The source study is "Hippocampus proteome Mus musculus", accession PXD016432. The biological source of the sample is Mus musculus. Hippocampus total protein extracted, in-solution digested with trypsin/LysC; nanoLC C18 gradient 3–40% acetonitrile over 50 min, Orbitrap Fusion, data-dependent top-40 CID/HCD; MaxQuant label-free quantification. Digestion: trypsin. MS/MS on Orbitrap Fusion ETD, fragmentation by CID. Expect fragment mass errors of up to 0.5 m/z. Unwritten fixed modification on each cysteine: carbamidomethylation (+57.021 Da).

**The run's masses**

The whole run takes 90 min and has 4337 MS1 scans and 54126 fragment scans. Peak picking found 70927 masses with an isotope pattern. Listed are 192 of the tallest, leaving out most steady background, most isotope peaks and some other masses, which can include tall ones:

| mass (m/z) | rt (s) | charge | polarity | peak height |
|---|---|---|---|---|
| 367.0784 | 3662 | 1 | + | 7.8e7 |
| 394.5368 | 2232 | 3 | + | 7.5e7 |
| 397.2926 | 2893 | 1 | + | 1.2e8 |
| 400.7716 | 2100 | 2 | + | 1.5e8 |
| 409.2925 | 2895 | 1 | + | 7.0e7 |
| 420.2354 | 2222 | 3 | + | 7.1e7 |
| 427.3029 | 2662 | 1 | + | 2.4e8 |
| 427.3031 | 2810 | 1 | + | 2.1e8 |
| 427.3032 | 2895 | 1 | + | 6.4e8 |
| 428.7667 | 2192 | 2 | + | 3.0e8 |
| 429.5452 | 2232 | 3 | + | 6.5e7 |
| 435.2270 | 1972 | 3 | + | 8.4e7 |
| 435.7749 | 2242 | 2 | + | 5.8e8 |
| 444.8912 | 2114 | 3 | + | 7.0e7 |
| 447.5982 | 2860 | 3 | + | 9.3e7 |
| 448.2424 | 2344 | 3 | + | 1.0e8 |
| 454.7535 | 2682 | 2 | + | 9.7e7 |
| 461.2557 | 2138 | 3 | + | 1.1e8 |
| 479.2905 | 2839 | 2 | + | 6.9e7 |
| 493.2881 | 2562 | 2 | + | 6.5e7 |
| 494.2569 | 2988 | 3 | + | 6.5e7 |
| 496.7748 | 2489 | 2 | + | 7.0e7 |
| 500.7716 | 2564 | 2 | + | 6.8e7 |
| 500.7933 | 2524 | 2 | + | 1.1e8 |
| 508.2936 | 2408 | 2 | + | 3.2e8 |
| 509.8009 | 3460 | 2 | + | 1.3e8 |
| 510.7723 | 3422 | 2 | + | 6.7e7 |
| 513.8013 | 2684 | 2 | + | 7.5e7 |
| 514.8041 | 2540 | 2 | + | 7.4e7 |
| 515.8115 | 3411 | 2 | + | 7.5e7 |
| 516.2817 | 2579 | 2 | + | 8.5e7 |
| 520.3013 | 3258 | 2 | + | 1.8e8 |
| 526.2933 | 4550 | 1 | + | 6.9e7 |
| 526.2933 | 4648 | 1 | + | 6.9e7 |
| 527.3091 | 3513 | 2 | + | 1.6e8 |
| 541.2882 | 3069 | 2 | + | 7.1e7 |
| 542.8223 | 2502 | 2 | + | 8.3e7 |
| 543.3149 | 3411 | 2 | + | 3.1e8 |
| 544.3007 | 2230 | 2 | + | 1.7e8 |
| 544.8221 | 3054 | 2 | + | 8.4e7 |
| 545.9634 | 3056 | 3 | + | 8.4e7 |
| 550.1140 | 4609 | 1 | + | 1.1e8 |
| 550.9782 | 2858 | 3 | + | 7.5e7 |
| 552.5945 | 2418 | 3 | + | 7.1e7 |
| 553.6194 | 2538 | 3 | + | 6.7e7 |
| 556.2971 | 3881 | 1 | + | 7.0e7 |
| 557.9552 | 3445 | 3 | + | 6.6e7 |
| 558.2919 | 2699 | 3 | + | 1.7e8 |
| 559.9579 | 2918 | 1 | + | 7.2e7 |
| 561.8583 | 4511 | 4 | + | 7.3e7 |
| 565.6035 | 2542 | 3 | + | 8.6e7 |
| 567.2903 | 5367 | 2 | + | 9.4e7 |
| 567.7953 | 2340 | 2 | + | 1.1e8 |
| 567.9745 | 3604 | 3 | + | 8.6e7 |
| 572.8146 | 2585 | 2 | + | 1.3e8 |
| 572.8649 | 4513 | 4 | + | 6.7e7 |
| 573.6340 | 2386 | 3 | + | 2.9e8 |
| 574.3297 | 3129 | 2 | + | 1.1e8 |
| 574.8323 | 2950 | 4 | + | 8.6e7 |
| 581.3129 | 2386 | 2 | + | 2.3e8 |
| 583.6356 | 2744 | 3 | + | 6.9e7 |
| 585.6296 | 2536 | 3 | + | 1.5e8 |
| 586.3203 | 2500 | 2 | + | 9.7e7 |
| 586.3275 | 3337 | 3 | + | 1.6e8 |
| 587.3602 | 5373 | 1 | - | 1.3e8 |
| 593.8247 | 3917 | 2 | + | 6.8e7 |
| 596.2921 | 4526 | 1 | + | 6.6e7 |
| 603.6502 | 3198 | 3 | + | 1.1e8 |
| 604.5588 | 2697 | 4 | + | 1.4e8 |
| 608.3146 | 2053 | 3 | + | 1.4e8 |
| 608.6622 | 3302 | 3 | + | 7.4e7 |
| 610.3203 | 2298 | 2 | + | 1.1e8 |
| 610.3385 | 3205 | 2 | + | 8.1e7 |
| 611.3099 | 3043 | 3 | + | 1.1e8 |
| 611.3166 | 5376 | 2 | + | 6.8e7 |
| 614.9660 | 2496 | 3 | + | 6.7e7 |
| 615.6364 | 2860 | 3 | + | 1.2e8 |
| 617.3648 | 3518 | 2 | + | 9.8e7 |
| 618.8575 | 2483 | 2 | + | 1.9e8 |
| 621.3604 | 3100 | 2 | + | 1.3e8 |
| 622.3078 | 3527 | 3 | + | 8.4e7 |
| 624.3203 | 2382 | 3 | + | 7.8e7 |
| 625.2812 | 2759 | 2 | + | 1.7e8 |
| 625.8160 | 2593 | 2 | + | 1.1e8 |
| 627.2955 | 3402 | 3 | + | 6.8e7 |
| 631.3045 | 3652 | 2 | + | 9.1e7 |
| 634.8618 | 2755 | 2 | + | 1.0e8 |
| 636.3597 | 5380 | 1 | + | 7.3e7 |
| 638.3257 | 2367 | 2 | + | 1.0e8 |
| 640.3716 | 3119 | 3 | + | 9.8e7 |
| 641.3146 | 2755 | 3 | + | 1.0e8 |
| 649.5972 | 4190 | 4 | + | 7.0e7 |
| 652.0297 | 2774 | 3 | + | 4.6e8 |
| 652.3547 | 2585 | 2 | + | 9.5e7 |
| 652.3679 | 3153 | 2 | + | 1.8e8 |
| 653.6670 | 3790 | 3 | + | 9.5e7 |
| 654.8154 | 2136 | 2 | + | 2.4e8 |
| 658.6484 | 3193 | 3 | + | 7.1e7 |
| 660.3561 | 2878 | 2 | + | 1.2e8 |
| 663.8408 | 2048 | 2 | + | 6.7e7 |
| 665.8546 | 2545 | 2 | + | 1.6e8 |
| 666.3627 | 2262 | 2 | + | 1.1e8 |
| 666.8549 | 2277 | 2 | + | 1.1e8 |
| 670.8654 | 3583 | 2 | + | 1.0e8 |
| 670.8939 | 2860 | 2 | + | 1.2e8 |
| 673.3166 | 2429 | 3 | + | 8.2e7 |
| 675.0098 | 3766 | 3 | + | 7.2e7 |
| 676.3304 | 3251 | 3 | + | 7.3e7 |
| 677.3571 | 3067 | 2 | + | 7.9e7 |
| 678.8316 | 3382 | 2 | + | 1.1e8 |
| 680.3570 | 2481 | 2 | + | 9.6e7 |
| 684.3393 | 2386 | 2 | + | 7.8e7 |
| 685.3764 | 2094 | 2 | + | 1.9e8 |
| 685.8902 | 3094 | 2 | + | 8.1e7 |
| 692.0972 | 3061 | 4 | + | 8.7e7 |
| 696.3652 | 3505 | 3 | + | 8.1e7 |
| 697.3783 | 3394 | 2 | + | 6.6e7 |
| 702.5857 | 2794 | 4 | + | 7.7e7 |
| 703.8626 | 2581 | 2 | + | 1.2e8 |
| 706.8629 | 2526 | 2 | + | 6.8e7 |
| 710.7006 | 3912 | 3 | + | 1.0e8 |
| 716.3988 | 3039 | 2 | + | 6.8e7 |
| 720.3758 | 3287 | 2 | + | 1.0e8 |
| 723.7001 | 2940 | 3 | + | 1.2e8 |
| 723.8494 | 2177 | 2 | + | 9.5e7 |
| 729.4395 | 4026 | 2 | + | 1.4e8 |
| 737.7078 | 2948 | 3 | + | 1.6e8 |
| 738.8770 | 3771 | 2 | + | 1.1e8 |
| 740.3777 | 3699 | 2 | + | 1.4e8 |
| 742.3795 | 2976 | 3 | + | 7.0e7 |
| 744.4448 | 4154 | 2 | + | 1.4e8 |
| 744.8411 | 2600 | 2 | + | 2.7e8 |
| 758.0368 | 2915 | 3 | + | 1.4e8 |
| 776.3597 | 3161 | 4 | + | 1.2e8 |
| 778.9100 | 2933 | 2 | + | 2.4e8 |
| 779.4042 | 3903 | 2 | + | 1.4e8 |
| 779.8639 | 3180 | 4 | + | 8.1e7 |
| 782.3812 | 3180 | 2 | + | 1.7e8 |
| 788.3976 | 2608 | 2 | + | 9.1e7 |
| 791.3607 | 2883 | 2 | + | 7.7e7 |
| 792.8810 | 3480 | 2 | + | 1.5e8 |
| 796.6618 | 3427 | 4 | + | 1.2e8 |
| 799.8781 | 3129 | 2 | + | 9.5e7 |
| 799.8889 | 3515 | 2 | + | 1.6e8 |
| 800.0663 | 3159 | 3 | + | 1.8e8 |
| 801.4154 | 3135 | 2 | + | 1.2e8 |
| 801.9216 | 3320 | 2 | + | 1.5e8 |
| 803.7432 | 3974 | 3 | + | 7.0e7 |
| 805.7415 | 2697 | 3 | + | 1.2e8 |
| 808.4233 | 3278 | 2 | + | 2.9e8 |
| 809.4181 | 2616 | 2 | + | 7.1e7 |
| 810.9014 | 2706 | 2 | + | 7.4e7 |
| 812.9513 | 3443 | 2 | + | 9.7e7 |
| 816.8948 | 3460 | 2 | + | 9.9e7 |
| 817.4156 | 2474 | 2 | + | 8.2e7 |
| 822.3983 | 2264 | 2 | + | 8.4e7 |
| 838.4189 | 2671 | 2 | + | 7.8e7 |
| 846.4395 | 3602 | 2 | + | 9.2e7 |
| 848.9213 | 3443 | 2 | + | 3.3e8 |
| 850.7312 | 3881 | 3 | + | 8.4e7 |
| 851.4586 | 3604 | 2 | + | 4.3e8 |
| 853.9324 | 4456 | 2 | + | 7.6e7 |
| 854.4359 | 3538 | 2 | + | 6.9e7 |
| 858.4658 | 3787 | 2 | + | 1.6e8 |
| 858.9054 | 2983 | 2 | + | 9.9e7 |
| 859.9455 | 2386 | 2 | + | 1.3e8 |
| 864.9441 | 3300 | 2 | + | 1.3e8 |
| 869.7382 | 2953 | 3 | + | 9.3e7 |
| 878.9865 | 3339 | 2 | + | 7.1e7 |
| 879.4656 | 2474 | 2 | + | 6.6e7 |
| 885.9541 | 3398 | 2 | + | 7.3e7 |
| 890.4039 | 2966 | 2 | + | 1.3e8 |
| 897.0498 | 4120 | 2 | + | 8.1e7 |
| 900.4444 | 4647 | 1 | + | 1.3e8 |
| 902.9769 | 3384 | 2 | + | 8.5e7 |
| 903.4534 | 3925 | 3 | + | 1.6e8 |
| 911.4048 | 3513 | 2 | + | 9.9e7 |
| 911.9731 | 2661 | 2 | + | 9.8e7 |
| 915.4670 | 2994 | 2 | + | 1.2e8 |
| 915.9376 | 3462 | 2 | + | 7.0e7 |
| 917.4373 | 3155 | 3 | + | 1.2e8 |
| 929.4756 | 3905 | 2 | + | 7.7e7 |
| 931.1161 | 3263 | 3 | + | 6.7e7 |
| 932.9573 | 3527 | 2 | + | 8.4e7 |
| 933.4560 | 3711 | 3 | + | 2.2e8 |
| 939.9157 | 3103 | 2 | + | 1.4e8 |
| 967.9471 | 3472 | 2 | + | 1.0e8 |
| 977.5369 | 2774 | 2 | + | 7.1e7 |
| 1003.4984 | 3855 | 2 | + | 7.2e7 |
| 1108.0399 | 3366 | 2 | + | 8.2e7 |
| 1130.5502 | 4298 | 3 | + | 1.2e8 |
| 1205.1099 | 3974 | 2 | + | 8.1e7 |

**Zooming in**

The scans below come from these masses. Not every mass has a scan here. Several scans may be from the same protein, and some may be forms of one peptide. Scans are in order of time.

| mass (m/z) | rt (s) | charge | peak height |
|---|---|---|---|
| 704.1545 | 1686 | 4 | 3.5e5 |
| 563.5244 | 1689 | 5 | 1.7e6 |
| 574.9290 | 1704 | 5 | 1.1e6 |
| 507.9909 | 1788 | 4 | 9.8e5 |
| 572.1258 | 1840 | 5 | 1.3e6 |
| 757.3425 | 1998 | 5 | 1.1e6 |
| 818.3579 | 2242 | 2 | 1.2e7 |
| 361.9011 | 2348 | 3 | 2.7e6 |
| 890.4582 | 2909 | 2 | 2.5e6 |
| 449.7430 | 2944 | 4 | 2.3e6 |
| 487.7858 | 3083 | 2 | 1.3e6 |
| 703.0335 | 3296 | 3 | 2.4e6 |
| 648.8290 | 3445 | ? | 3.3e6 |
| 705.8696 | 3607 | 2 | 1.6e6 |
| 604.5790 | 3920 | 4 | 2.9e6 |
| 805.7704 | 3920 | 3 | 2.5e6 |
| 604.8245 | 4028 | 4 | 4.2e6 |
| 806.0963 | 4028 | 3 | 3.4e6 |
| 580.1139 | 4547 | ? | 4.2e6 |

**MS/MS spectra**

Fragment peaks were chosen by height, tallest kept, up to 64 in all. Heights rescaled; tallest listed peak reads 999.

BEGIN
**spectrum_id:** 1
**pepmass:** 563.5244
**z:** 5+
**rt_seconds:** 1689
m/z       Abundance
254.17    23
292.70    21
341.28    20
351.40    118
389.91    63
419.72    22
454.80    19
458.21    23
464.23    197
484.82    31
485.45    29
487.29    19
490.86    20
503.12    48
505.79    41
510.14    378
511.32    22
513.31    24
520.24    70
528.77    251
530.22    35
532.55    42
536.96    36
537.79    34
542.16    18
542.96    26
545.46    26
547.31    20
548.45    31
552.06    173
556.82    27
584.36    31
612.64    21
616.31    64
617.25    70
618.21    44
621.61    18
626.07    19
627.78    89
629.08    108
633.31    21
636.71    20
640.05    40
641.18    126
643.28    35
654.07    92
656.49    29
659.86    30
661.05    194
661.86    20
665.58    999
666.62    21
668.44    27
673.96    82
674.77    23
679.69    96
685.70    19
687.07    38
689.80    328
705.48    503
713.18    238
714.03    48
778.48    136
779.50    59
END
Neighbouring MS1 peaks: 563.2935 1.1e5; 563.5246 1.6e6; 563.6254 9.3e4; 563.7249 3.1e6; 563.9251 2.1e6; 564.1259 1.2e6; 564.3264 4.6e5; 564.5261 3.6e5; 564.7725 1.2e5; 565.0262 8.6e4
Top candidate: RPPPPRPVAPPARPAPPQRPPPPSGAR
Confidence in the match: 99%
Assigned peaks:
  254.17 b2
  351.40 b3 or b6^2+
  464.23 b13^3+
  545.46 b5
  584.36 y6
  627.78 b18^3+
  629.08 y12^2+
  679.69 b19^3+
  705.48 y21^3+
  713.18 y14^2+
  778.48 y8

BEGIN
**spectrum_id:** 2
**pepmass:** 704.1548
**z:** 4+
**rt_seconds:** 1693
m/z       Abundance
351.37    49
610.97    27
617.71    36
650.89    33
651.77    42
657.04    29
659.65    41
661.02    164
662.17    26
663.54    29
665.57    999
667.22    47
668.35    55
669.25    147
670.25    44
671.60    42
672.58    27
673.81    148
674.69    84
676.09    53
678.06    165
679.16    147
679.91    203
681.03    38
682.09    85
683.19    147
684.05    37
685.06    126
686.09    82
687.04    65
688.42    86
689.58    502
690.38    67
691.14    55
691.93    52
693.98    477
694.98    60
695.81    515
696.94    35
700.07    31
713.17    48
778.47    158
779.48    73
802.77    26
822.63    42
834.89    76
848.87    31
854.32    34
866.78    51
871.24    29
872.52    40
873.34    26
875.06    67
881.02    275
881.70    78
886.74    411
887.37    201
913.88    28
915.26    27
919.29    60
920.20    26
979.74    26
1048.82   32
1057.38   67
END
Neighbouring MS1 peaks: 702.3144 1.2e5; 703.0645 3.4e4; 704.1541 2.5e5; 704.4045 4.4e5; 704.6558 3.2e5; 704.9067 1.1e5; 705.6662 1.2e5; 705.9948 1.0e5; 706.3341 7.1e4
Top candidate: RPPPPRPVAPPARPAPPQRPPPPSGAR
Confidence in the match: 90%
Assigned peaks:
  695.81 b13^2+
  778.47 y8
  886.74 y26^3+

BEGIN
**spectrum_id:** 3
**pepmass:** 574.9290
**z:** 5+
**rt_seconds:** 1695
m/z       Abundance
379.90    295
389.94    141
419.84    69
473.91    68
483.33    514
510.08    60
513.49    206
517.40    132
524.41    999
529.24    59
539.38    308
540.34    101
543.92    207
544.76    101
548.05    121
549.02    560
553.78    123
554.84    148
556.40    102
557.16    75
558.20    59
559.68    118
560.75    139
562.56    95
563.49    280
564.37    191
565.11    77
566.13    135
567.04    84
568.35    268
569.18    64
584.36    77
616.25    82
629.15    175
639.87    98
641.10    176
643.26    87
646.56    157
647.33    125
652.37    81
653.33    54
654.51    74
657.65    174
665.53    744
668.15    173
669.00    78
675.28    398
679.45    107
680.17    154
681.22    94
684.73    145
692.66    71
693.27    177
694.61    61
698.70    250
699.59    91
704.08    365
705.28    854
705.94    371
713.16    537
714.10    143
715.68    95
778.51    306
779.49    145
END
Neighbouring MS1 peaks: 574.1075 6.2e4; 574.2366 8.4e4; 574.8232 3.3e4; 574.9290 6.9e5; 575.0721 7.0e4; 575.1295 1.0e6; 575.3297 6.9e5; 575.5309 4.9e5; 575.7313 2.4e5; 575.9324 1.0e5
Top candidate: unassigned

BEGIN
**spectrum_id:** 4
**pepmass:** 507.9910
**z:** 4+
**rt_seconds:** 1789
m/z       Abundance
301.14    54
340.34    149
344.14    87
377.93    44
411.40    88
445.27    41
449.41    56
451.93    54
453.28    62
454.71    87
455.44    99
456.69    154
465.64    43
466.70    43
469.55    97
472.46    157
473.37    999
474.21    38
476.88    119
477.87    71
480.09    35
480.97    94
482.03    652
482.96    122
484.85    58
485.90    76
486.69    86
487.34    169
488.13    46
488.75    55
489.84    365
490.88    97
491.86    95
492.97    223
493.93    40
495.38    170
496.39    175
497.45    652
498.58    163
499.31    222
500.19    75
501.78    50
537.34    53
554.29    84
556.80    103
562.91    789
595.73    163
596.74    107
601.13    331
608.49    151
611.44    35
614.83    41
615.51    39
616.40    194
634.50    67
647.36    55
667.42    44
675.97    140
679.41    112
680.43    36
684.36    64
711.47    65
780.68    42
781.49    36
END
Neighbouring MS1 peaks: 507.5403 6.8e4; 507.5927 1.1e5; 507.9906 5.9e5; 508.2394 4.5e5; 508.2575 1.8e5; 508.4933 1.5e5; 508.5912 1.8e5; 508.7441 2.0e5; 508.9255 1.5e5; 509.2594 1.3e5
Top candidate: [+43.0058]-YHPDKNPDNPEAADKFK
Confidence in the match: 90%
Assigned peaks:
  344.14 b2
  411.40 y11^3+
  453.28 y8^2+
  537.34 y4
  562.91 b9^2+ or y15^3+
  608.49 y5 or y16^3+
  611.44 b10^2+
  616.40 y11^2+
  675.97 b11^2+
  679.41 y6
  680.43 y6 M+1
  684.36 b5
  711.47 b12^2+

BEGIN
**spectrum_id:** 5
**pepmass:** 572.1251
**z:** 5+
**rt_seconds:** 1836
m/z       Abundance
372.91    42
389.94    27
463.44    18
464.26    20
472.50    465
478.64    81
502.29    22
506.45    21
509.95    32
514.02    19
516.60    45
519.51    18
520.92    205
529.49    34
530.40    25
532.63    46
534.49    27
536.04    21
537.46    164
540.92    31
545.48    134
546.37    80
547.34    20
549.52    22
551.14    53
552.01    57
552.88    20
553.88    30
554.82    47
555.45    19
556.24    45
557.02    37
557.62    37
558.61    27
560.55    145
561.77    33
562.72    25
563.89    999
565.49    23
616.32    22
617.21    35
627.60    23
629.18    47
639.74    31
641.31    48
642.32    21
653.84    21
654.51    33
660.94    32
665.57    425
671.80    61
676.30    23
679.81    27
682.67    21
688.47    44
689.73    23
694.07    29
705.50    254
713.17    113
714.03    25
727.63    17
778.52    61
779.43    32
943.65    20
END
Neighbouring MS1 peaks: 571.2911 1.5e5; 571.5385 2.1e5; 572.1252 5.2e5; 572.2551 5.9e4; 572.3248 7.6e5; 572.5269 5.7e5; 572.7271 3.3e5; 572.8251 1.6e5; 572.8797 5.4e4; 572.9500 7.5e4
Top candidate: none found

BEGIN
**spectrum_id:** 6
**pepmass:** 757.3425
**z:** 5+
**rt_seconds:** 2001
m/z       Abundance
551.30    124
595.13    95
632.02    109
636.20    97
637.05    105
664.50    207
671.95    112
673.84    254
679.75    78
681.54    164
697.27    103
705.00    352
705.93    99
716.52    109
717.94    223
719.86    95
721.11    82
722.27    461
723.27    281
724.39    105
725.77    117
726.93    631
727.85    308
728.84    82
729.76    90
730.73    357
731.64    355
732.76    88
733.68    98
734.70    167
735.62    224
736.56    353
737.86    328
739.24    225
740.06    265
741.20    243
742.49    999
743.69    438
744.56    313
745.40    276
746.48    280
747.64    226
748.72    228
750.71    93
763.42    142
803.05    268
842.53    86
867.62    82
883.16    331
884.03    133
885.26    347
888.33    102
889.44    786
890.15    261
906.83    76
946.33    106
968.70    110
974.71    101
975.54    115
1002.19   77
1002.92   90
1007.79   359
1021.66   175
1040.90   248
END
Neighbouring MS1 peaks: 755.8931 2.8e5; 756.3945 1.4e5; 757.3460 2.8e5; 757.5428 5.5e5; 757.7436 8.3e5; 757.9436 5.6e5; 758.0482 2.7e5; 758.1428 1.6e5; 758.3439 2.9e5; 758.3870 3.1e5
Top candidate: TQSIYDDKNHRESNSN[+0.9840]QCVYAAHNSVVIDECK
Confidence in the match: 25%
Alternatives: TQSIYDDKNHRESNSNQ[+0.9840]CVYAAHNSVVIDECK (10%); TQSIYDDKNHRESN[+0.9840]SNQCVYAAHNSVVIDECK (10%); TQSIYDDKNHRESNSNQCVYAAHN[+0.9840]SVVIDECK (10%)
Positional isomers that this scan does not fully resolve.
Assigned peaks under the best match:
  551.30 y4
  679.75 b11^2+
  763.42 y6
  883.16 y15^2+
  906.83 y23^3+
  1007.79 b26^3+

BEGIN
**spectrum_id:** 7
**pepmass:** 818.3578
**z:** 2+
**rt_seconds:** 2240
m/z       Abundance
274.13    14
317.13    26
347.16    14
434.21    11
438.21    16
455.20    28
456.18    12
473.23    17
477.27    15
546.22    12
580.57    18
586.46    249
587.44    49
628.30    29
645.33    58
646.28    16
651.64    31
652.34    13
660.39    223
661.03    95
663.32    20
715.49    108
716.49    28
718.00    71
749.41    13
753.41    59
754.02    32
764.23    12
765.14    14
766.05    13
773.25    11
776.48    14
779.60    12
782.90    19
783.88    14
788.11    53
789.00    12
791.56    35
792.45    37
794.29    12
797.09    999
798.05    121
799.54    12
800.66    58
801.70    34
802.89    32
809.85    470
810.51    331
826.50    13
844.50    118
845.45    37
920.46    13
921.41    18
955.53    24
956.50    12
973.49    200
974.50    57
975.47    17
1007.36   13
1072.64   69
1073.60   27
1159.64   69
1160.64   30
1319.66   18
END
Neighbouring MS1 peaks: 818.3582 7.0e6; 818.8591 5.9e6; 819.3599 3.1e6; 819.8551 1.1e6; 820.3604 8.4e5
Top candidate: [+43.0058]-SADCSVEEEPWKR
Confidence in the match: 85%
Assigned peaks:
  317.13 b3
  586.46 y4
  587.44 y4 M+1
  645.33 b6-H2O
  646.28 b6-H2O M+1
  660.39 y10^2+
  663.32 b6
  715.49 y5
  716.49 y5 M+1
  718.00 y11^2+
  753.41 y12^2+
  792.45 b7
  809.85 p-H2O^2+
  844.50 y6
  845.45 y6 M+1
  921.41 b8
  955.53 y7-H2O
  973.49 y7
  974.50 y7 M+1
  1072.64 y8
  1073.60 y8 M+1
  1159.64 y9
  1160.64 y9 M+1

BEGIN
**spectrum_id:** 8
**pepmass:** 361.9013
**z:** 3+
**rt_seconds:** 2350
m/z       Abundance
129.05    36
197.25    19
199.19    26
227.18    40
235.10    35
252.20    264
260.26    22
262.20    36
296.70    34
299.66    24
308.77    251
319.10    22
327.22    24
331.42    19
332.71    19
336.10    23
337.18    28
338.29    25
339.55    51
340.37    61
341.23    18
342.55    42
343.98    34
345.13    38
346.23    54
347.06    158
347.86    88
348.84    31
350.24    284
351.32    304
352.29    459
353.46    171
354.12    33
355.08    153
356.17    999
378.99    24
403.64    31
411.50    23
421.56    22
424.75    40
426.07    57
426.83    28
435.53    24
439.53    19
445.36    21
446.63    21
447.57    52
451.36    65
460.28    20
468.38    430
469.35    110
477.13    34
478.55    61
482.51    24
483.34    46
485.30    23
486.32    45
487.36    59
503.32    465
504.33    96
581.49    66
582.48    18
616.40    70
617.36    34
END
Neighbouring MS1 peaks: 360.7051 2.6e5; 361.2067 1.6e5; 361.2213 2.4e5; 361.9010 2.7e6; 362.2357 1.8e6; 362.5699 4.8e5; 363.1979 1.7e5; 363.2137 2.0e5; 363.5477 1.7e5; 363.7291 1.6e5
Top candidate: QLLILSQIR
Confidence in the match: 95%
Assigned peaks:
  252.20 y4^2+
  308.77 y5^2+
  327.22 a3
  356.17 p-H2O^3+
  468.38 b4
  469.35 b4 M+1
  503.32 y4
  504.33 y4 M+1
  581.49 b5
  582.48 b5 M+1
  616.40 y5
  617.36 y5 M+1

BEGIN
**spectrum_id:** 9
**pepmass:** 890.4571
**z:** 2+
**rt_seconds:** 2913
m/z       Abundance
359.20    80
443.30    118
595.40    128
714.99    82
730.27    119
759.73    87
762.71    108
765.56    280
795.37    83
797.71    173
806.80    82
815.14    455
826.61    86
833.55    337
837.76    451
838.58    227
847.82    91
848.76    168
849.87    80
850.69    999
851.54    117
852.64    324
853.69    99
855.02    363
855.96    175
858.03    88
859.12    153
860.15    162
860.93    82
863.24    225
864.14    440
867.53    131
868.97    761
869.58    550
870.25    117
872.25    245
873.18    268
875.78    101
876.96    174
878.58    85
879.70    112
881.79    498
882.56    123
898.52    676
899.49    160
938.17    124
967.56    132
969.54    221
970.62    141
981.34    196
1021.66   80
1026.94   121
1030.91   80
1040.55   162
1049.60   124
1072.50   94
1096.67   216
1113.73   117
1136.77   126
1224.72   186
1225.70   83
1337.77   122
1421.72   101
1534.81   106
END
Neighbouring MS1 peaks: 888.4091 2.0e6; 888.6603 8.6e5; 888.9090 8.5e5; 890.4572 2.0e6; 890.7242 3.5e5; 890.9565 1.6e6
Top candidate: [+43.0058]-AAAGELQEDSGLHVLAR
Confidence in the match: 65%
Assigned peaks:
  359.20 y3
  443.30 b5
  595.40 y5
  762.71 y14^2+
  765.56 y7
  795.37 b8-H2O
  833.55 y16^2+
  852.64 y8
  853.69 y8 M+1
  881.79 p-H2O^2+
  967.56 y9
  1072.50 b11
  1096.67 y10
  1224.72 y11
  1225.70 y11 M+1
  1337.77 y12
  1421.72 b14
  1534.81 b15

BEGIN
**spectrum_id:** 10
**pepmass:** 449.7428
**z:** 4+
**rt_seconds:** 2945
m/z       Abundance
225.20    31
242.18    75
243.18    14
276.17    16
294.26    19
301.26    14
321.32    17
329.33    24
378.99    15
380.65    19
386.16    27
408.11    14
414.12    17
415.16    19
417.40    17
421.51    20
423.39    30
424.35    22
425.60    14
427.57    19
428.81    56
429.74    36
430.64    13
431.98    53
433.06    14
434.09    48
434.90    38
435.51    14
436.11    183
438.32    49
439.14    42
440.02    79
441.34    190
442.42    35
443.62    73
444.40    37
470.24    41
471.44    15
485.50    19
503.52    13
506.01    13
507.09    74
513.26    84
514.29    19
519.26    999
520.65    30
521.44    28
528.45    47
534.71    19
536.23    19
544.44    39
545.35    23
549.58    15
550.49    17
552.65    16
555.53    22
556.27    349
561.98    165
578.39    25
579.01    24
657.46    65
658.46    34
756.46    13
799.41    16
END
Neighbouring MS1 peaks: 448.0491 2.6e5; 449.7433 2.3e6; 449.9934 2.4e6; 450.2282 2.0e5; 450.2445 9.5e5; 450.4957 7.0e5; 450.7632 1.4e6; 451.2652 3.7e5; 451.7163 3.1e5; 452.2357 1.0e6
Top candidate: LQFDHWNVVLDKPGK
Confidence in the match: 99%
Assigned peaks:
  225.20 b2-NH3
  242.18 b2
  513.26 y13-H2O^3+
  519.26 y13^3+
  544.44 y5
  561.98 y14^3+ or b9-NH3^2+
  578.39 y10^2+
  657.46 y6
  658.46 y6 M+1

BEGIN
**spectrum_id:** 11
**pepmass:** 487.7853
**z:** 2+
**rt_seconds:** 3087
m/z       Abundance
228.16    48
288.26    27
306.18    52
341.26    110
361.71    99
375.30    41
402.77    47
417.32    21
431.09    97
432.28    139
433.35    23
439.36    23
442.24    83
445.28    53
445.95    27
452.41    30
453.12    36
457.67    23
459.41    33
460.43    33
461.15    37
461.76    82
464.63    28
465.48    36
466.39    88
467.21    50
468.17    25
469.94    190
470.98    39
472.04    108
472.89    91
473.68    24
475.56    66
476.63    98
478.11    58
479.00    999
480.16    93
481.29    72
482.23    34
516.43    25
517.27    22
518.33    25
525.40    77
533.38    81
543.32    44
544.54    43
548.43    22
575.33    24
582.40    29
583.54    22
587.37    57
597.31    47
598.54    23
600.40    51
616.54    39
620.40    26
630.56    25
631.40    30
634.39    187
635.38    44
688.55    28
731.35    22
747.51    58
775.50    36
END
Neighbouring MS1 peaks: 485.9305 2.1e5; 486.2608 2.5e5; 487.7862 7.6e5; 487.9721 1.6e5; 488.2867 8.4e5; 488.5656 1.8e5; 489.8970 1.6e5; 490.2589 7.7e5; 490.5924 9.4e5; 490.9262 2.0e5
Top candidate: [+43.0058]-ALLTTGSLR
Confidence in the match: 90%
Assigned peaks:
  228.16 b2
  288.26 y2
  341.26 b3
  375.30 y3
  431.09 y8^2+
  432.28 y4
  433.35 y4 M+1
  442.24 b4
  479.00 p-H2O^2+
  525.40 b5-H2O
  533.38 y5
  543.32 b5
  582.40 b6-H2O
  600.40 b6
  634.39 y6
  635.38 y6 M+1
  747.51 y7

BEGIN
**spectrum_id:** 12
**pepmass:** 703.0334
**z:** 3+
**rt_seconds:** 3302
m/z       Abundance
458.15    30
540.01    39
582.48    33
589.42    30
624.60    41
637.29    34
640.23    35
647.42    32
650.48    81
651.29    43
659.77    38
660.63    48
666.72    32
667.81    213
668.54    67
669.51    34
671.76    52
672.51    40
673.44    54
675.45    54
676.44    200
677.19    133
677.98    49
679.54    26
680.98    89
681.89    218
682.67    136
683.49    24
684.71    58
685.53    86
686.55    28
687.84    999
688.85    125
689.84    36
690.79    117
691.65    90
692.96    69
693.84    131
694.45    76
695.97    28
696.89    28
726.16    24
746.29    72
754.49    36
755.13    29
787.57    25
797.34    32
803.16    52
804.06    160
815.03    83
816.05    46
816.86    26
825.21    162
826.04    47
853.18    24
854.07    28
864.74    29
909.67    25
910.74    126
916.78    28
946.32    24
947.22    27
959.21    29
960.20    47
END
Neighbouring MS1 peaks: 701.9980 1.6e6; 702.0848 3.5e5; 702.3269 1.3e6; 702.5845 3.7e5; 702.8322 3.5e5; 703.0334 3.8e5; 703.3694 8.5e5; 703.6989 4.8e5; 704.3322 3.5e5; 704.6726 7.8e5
Top candidate: not identified

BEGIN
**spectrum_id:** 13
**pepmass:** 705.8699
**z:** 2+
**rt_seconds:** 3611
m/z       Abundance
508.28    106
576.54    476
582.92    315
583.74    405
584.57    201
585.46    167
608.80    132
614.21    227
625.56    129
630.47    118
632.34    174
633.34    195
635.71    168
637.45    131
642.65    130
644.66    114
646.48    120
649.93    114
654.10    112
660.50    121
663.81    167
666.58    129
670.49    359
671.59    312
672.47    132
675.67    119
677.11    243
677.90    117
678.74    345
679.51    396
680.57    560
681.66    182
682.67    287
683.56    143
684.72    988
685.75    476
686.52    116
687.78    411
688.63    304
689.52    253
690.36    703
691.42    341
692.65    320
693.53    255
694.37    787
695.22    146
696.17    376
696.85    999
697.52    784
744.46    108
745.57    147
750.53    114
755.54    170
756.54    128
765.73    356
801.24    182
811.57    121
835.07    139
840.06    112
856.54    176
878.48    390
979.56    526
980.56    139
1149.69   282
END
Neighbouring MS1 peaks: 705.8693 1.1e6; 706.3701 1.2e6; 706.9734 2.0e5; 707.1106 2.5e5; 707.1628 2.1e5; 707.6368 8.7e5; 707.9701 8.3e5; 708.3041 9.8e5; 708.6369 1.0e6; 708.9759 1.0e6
Top candidate: SSWAFSVSLGELK
Confidence in the match: 40%
Assigned peaks:
  646.48 y6
  696.85 p-H2O^2+
  745.57 y7
  979.56 y9
  980.56 y9 M+1

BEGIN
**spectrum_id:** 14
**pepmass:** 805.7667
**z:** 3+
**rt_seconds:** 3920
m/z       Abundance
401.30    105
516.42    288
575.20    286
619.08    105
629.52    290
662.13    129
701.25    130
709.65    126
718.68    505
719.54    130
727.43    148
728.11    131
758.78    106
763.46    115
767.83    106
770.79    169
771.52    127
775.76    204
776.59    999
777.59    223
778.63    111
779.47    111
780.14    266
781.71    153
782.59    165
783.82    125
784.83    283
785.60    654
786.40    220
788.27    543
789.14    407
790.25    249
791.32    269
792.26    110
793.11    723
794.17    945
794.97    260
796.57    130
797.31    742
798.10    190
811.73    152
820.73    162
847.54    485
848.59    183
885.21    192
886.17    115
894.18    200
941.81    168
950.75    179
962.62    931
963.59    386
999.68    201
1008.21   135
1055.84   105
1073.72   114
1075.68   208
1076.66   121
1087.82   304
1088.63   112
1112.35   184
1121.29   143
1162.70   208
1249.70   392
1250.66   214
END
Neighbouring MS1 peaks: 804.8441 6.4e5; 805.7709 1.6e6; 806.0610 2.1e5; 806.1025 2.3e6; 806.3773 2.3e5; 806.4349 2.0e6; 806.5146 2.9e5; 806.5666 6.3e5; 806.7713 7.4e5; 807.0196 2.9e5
Top candidate: QLGPGKKNDEVSSLDAFLDLIR
Confidence in the match: 99%
Assigned peaks:
  401.30 y3
  516.42 y4
  629.52 y5
  709.65 b7
  718.68 b14-H2O^2+
  727.43 b14^2+
  776.59 y6
  777.59 y6 M+1
  797.31 y14^2+
  820.73 b16^2+
  847.54 y7
  848.59 y7 M+1
  885.21 b17-H2O^2+
  894.18 b17^2+
  950.75 b18^2+
  962.62 y8
  963.59 y8 M+1
  1008.21 b19^2+
  1075.68 y9
  1076.66 y9 M+1
  1087.82 y20^2+
  1112.35 b21-H2O^2+
  1121.29 b21^2+
  1162.70 y10
  1249.70 y11
  1250.66 y11 M+1

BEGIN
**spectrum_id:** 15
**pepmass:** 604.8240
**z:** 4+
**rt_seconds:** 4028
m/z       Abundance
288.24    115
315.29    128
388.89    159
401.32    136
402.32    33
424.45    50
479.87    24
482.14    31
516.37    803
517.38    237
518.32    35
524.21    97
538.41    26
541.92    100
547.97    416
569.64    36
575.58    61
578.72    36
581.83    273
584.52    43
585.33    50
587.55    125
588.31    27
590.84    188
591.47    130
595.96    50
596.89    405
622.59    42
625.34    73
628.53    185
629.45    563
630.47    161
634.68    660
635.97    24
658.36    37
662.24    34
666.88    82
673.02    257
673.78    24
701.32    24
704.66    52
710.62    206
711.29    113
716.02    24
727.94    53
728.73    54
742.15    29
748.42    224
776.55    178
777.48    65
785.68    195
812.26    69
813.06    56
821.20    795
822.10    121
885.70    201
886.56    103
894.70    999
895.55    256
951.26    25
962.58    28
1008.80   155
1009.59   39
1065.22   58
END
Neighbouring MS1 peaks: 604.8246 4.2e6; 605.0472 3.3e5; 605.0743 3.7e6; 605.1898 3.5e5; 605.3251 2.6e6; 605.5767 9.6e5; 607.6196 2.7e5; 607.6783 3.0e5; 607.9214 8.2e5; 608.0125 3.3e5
Compared with scan 14, this peptide measures about 0.99 Da heavier. The peaks in common include scan 14's b16^2+, y3, y4, y5, y6 and y8.
Top candidate: Q[+0.9840]LGPGKKNDEVSSLDAFLDLIR
Confidence in the match: 65%
Alternatives: QLGPGKKN[+0.9840]DEVSSLDAFLDLIR (30%)
Positional isomers that this scan does not fully resolve.
Assigned peaks under the best match:
  288.24 y2
  315.29 y5^2+
  388.89 y6^2+
  401.32 y3
  402.32 y3 M+1
  516.37 y4
  517.38 y4 M+1
  524.21 b15^3+
  538.41 y9^2+
  547.97 b16^3+
  581.83 y10^2+
  584.52 b11^2+
  596.89 b17^3+
  625.34 y11^2+
  629.45 y5
  630.47 y5 M+1
  634.68 b18^3+
  673.02 b19^3+
  710.62 b20^3+ or b7
  727.94 b14^2+
  748.42 b21^3+
  776.55 y6
  777.48 y6 M+1
  785.68 b15^2+
  821.20 b16^2+
  885.70 b17-H2O^2+
  894.70 b17^2+
  951.26 b18^2+
  962.58 y8
  1008.80 b19^2+
  1065.22 b20^2+

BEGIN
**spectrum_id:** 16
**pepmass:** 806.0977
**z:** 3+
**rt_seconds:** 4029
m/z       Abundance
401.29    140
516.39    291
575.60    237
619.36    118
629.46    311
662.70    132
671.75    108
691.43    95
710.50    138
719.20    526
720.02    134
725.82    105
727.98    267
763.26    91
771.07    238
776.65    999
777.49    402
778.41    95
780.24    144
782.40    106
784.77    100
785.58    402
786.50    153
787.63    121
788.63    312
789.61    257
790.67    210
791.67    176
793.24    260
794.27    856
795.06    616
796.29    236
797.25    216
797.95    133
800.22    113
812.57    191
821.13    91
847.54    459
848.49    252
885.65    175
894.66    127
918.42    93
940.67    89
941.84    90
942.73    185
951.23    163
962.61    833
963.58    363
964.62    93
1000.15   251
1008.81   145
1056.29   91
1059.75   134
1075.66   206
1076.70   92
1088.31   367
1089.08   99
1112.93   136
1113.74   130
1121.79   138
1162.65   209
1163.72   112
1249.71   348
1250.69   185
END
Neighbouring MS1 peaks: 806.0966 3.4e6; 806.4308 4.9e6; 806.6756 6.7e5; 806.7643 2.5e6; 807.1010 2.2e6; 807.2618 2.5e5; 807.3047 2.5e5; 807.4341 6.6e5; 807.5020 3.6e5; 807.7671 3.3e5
Relative to scan 14, the neutral mass is about 0.99 Da heavier. The peaks in common include that scan's y5, y6, y7, y8, y9, y10, y11 and y20^2+.
Top candidate: QLGPGKKN[+0.9840]DEVSSLDAFLDLIR
Confidence in the match: 85%
Assigned peaks:
  401.29 y3
  516.39 y4
  629.46 y5
  727.98 b14^2+
  776.65 y6
  777.49 y6 M+1
  785.58 b15^2+
  800.22 p-H2O^3+
  821.13 b16^2+
  847.54 y7
  848.49 y7 M+1
  885.65 b17-H2O^2+
  894.66 b17^2+
  951.23 b18^2+
  962.61 y8
  963.58 y8 M+1
  1008.81 b19^2+
  1056.29 b20-H2O^2+
  1059.75 y19^2+
  1075.66 y9
  1076.70 y9 M+1
  1088.31 y20^2+
  1121.79 b21^2+
  1162.65 y10
  1163.72 y10 M+1
  1249.71 y11
  1250.69 y11 M+1

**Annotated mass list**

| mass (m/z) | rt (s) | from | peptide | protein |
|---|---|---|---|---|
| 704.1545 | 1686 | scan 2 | RPPPPRPVAPPARPAPPQRPPPPSGAR | Synj1 |
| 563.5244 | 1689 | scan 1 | RPPPPRPVAPPARPAPPQRPPPPSGAR | Synj1 |
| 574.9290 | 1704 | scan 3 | unlabelled | - |
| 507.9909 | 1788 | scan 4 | [+43.0058]-YHPDKNPDNPEAADKFK | Dnajc5 |
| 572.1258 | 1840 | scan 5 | unlabelled | - |
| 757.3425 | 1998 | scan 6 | TQSIYDDKNHRESNSN[+0.9840]QCVYAAHNSVVIDECK (only a guess) | Slc1a2, if the peptide is right |
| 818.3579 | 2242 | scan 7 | [+43.0058]-SADCSVEEEPWKR | Slc1a2 |
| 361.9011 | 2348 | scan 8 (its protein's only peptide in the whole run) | QLLILSQIR | Lrrfip2 (rests on one peptide) |
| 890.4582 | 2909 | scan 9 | [+43.0058]-AAAGELQEDSGLHVLAR (uncertain) | a variant or close relative of Efhd2, if the peptide is right |
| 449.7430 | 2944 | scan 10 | LQFDHWNVVLDKPGK | Omp |
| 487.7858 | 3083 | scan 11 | [+43.0058]-ALLTTGSLR | Synj1 |
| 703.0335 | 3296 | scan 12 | unlabelled | - |
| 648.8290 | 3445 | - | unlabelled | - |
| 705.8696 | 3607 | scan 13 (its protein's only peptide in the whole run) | SSWAFSVSLGELK (only a guess) | Tbc1d17, if the peptide is right (rests on one peptide) |
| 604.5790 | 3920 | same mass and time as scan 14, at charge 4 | QLGPGKKNDEVSSLDAFLDLIR | Slc1a2 |
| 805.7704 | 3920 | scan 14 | QLGPGKKNDEVSSLDAFLDLIR | Slc1a2 |
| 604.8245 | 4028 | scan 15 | Q[+0.9840]LGPGKKNDEVSSLDAFLDLIR (site uncertain) | Slc1a2 |
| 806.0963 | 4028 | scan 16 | QLGPGKKN[+0.9840]DEVSSLDAFLDLIR | Slc1a2 |
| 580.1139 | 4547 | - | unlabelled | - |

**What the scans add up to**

- Scans 1, 2 and 11: 2 peptides of Synaptojanin-1 (Synj1, Q8CHC4). These scans cover residues 495-503 and 1104-1130 of its 1574 residues.
- Scans 7, 14, 15 and 16: 2 peptides of Excitatory amino acid transporter 2 (Slc1a2, P43006). These scans cover residues 152-173 and 558-570 of its 572 residues. Scan 6 may belong here too.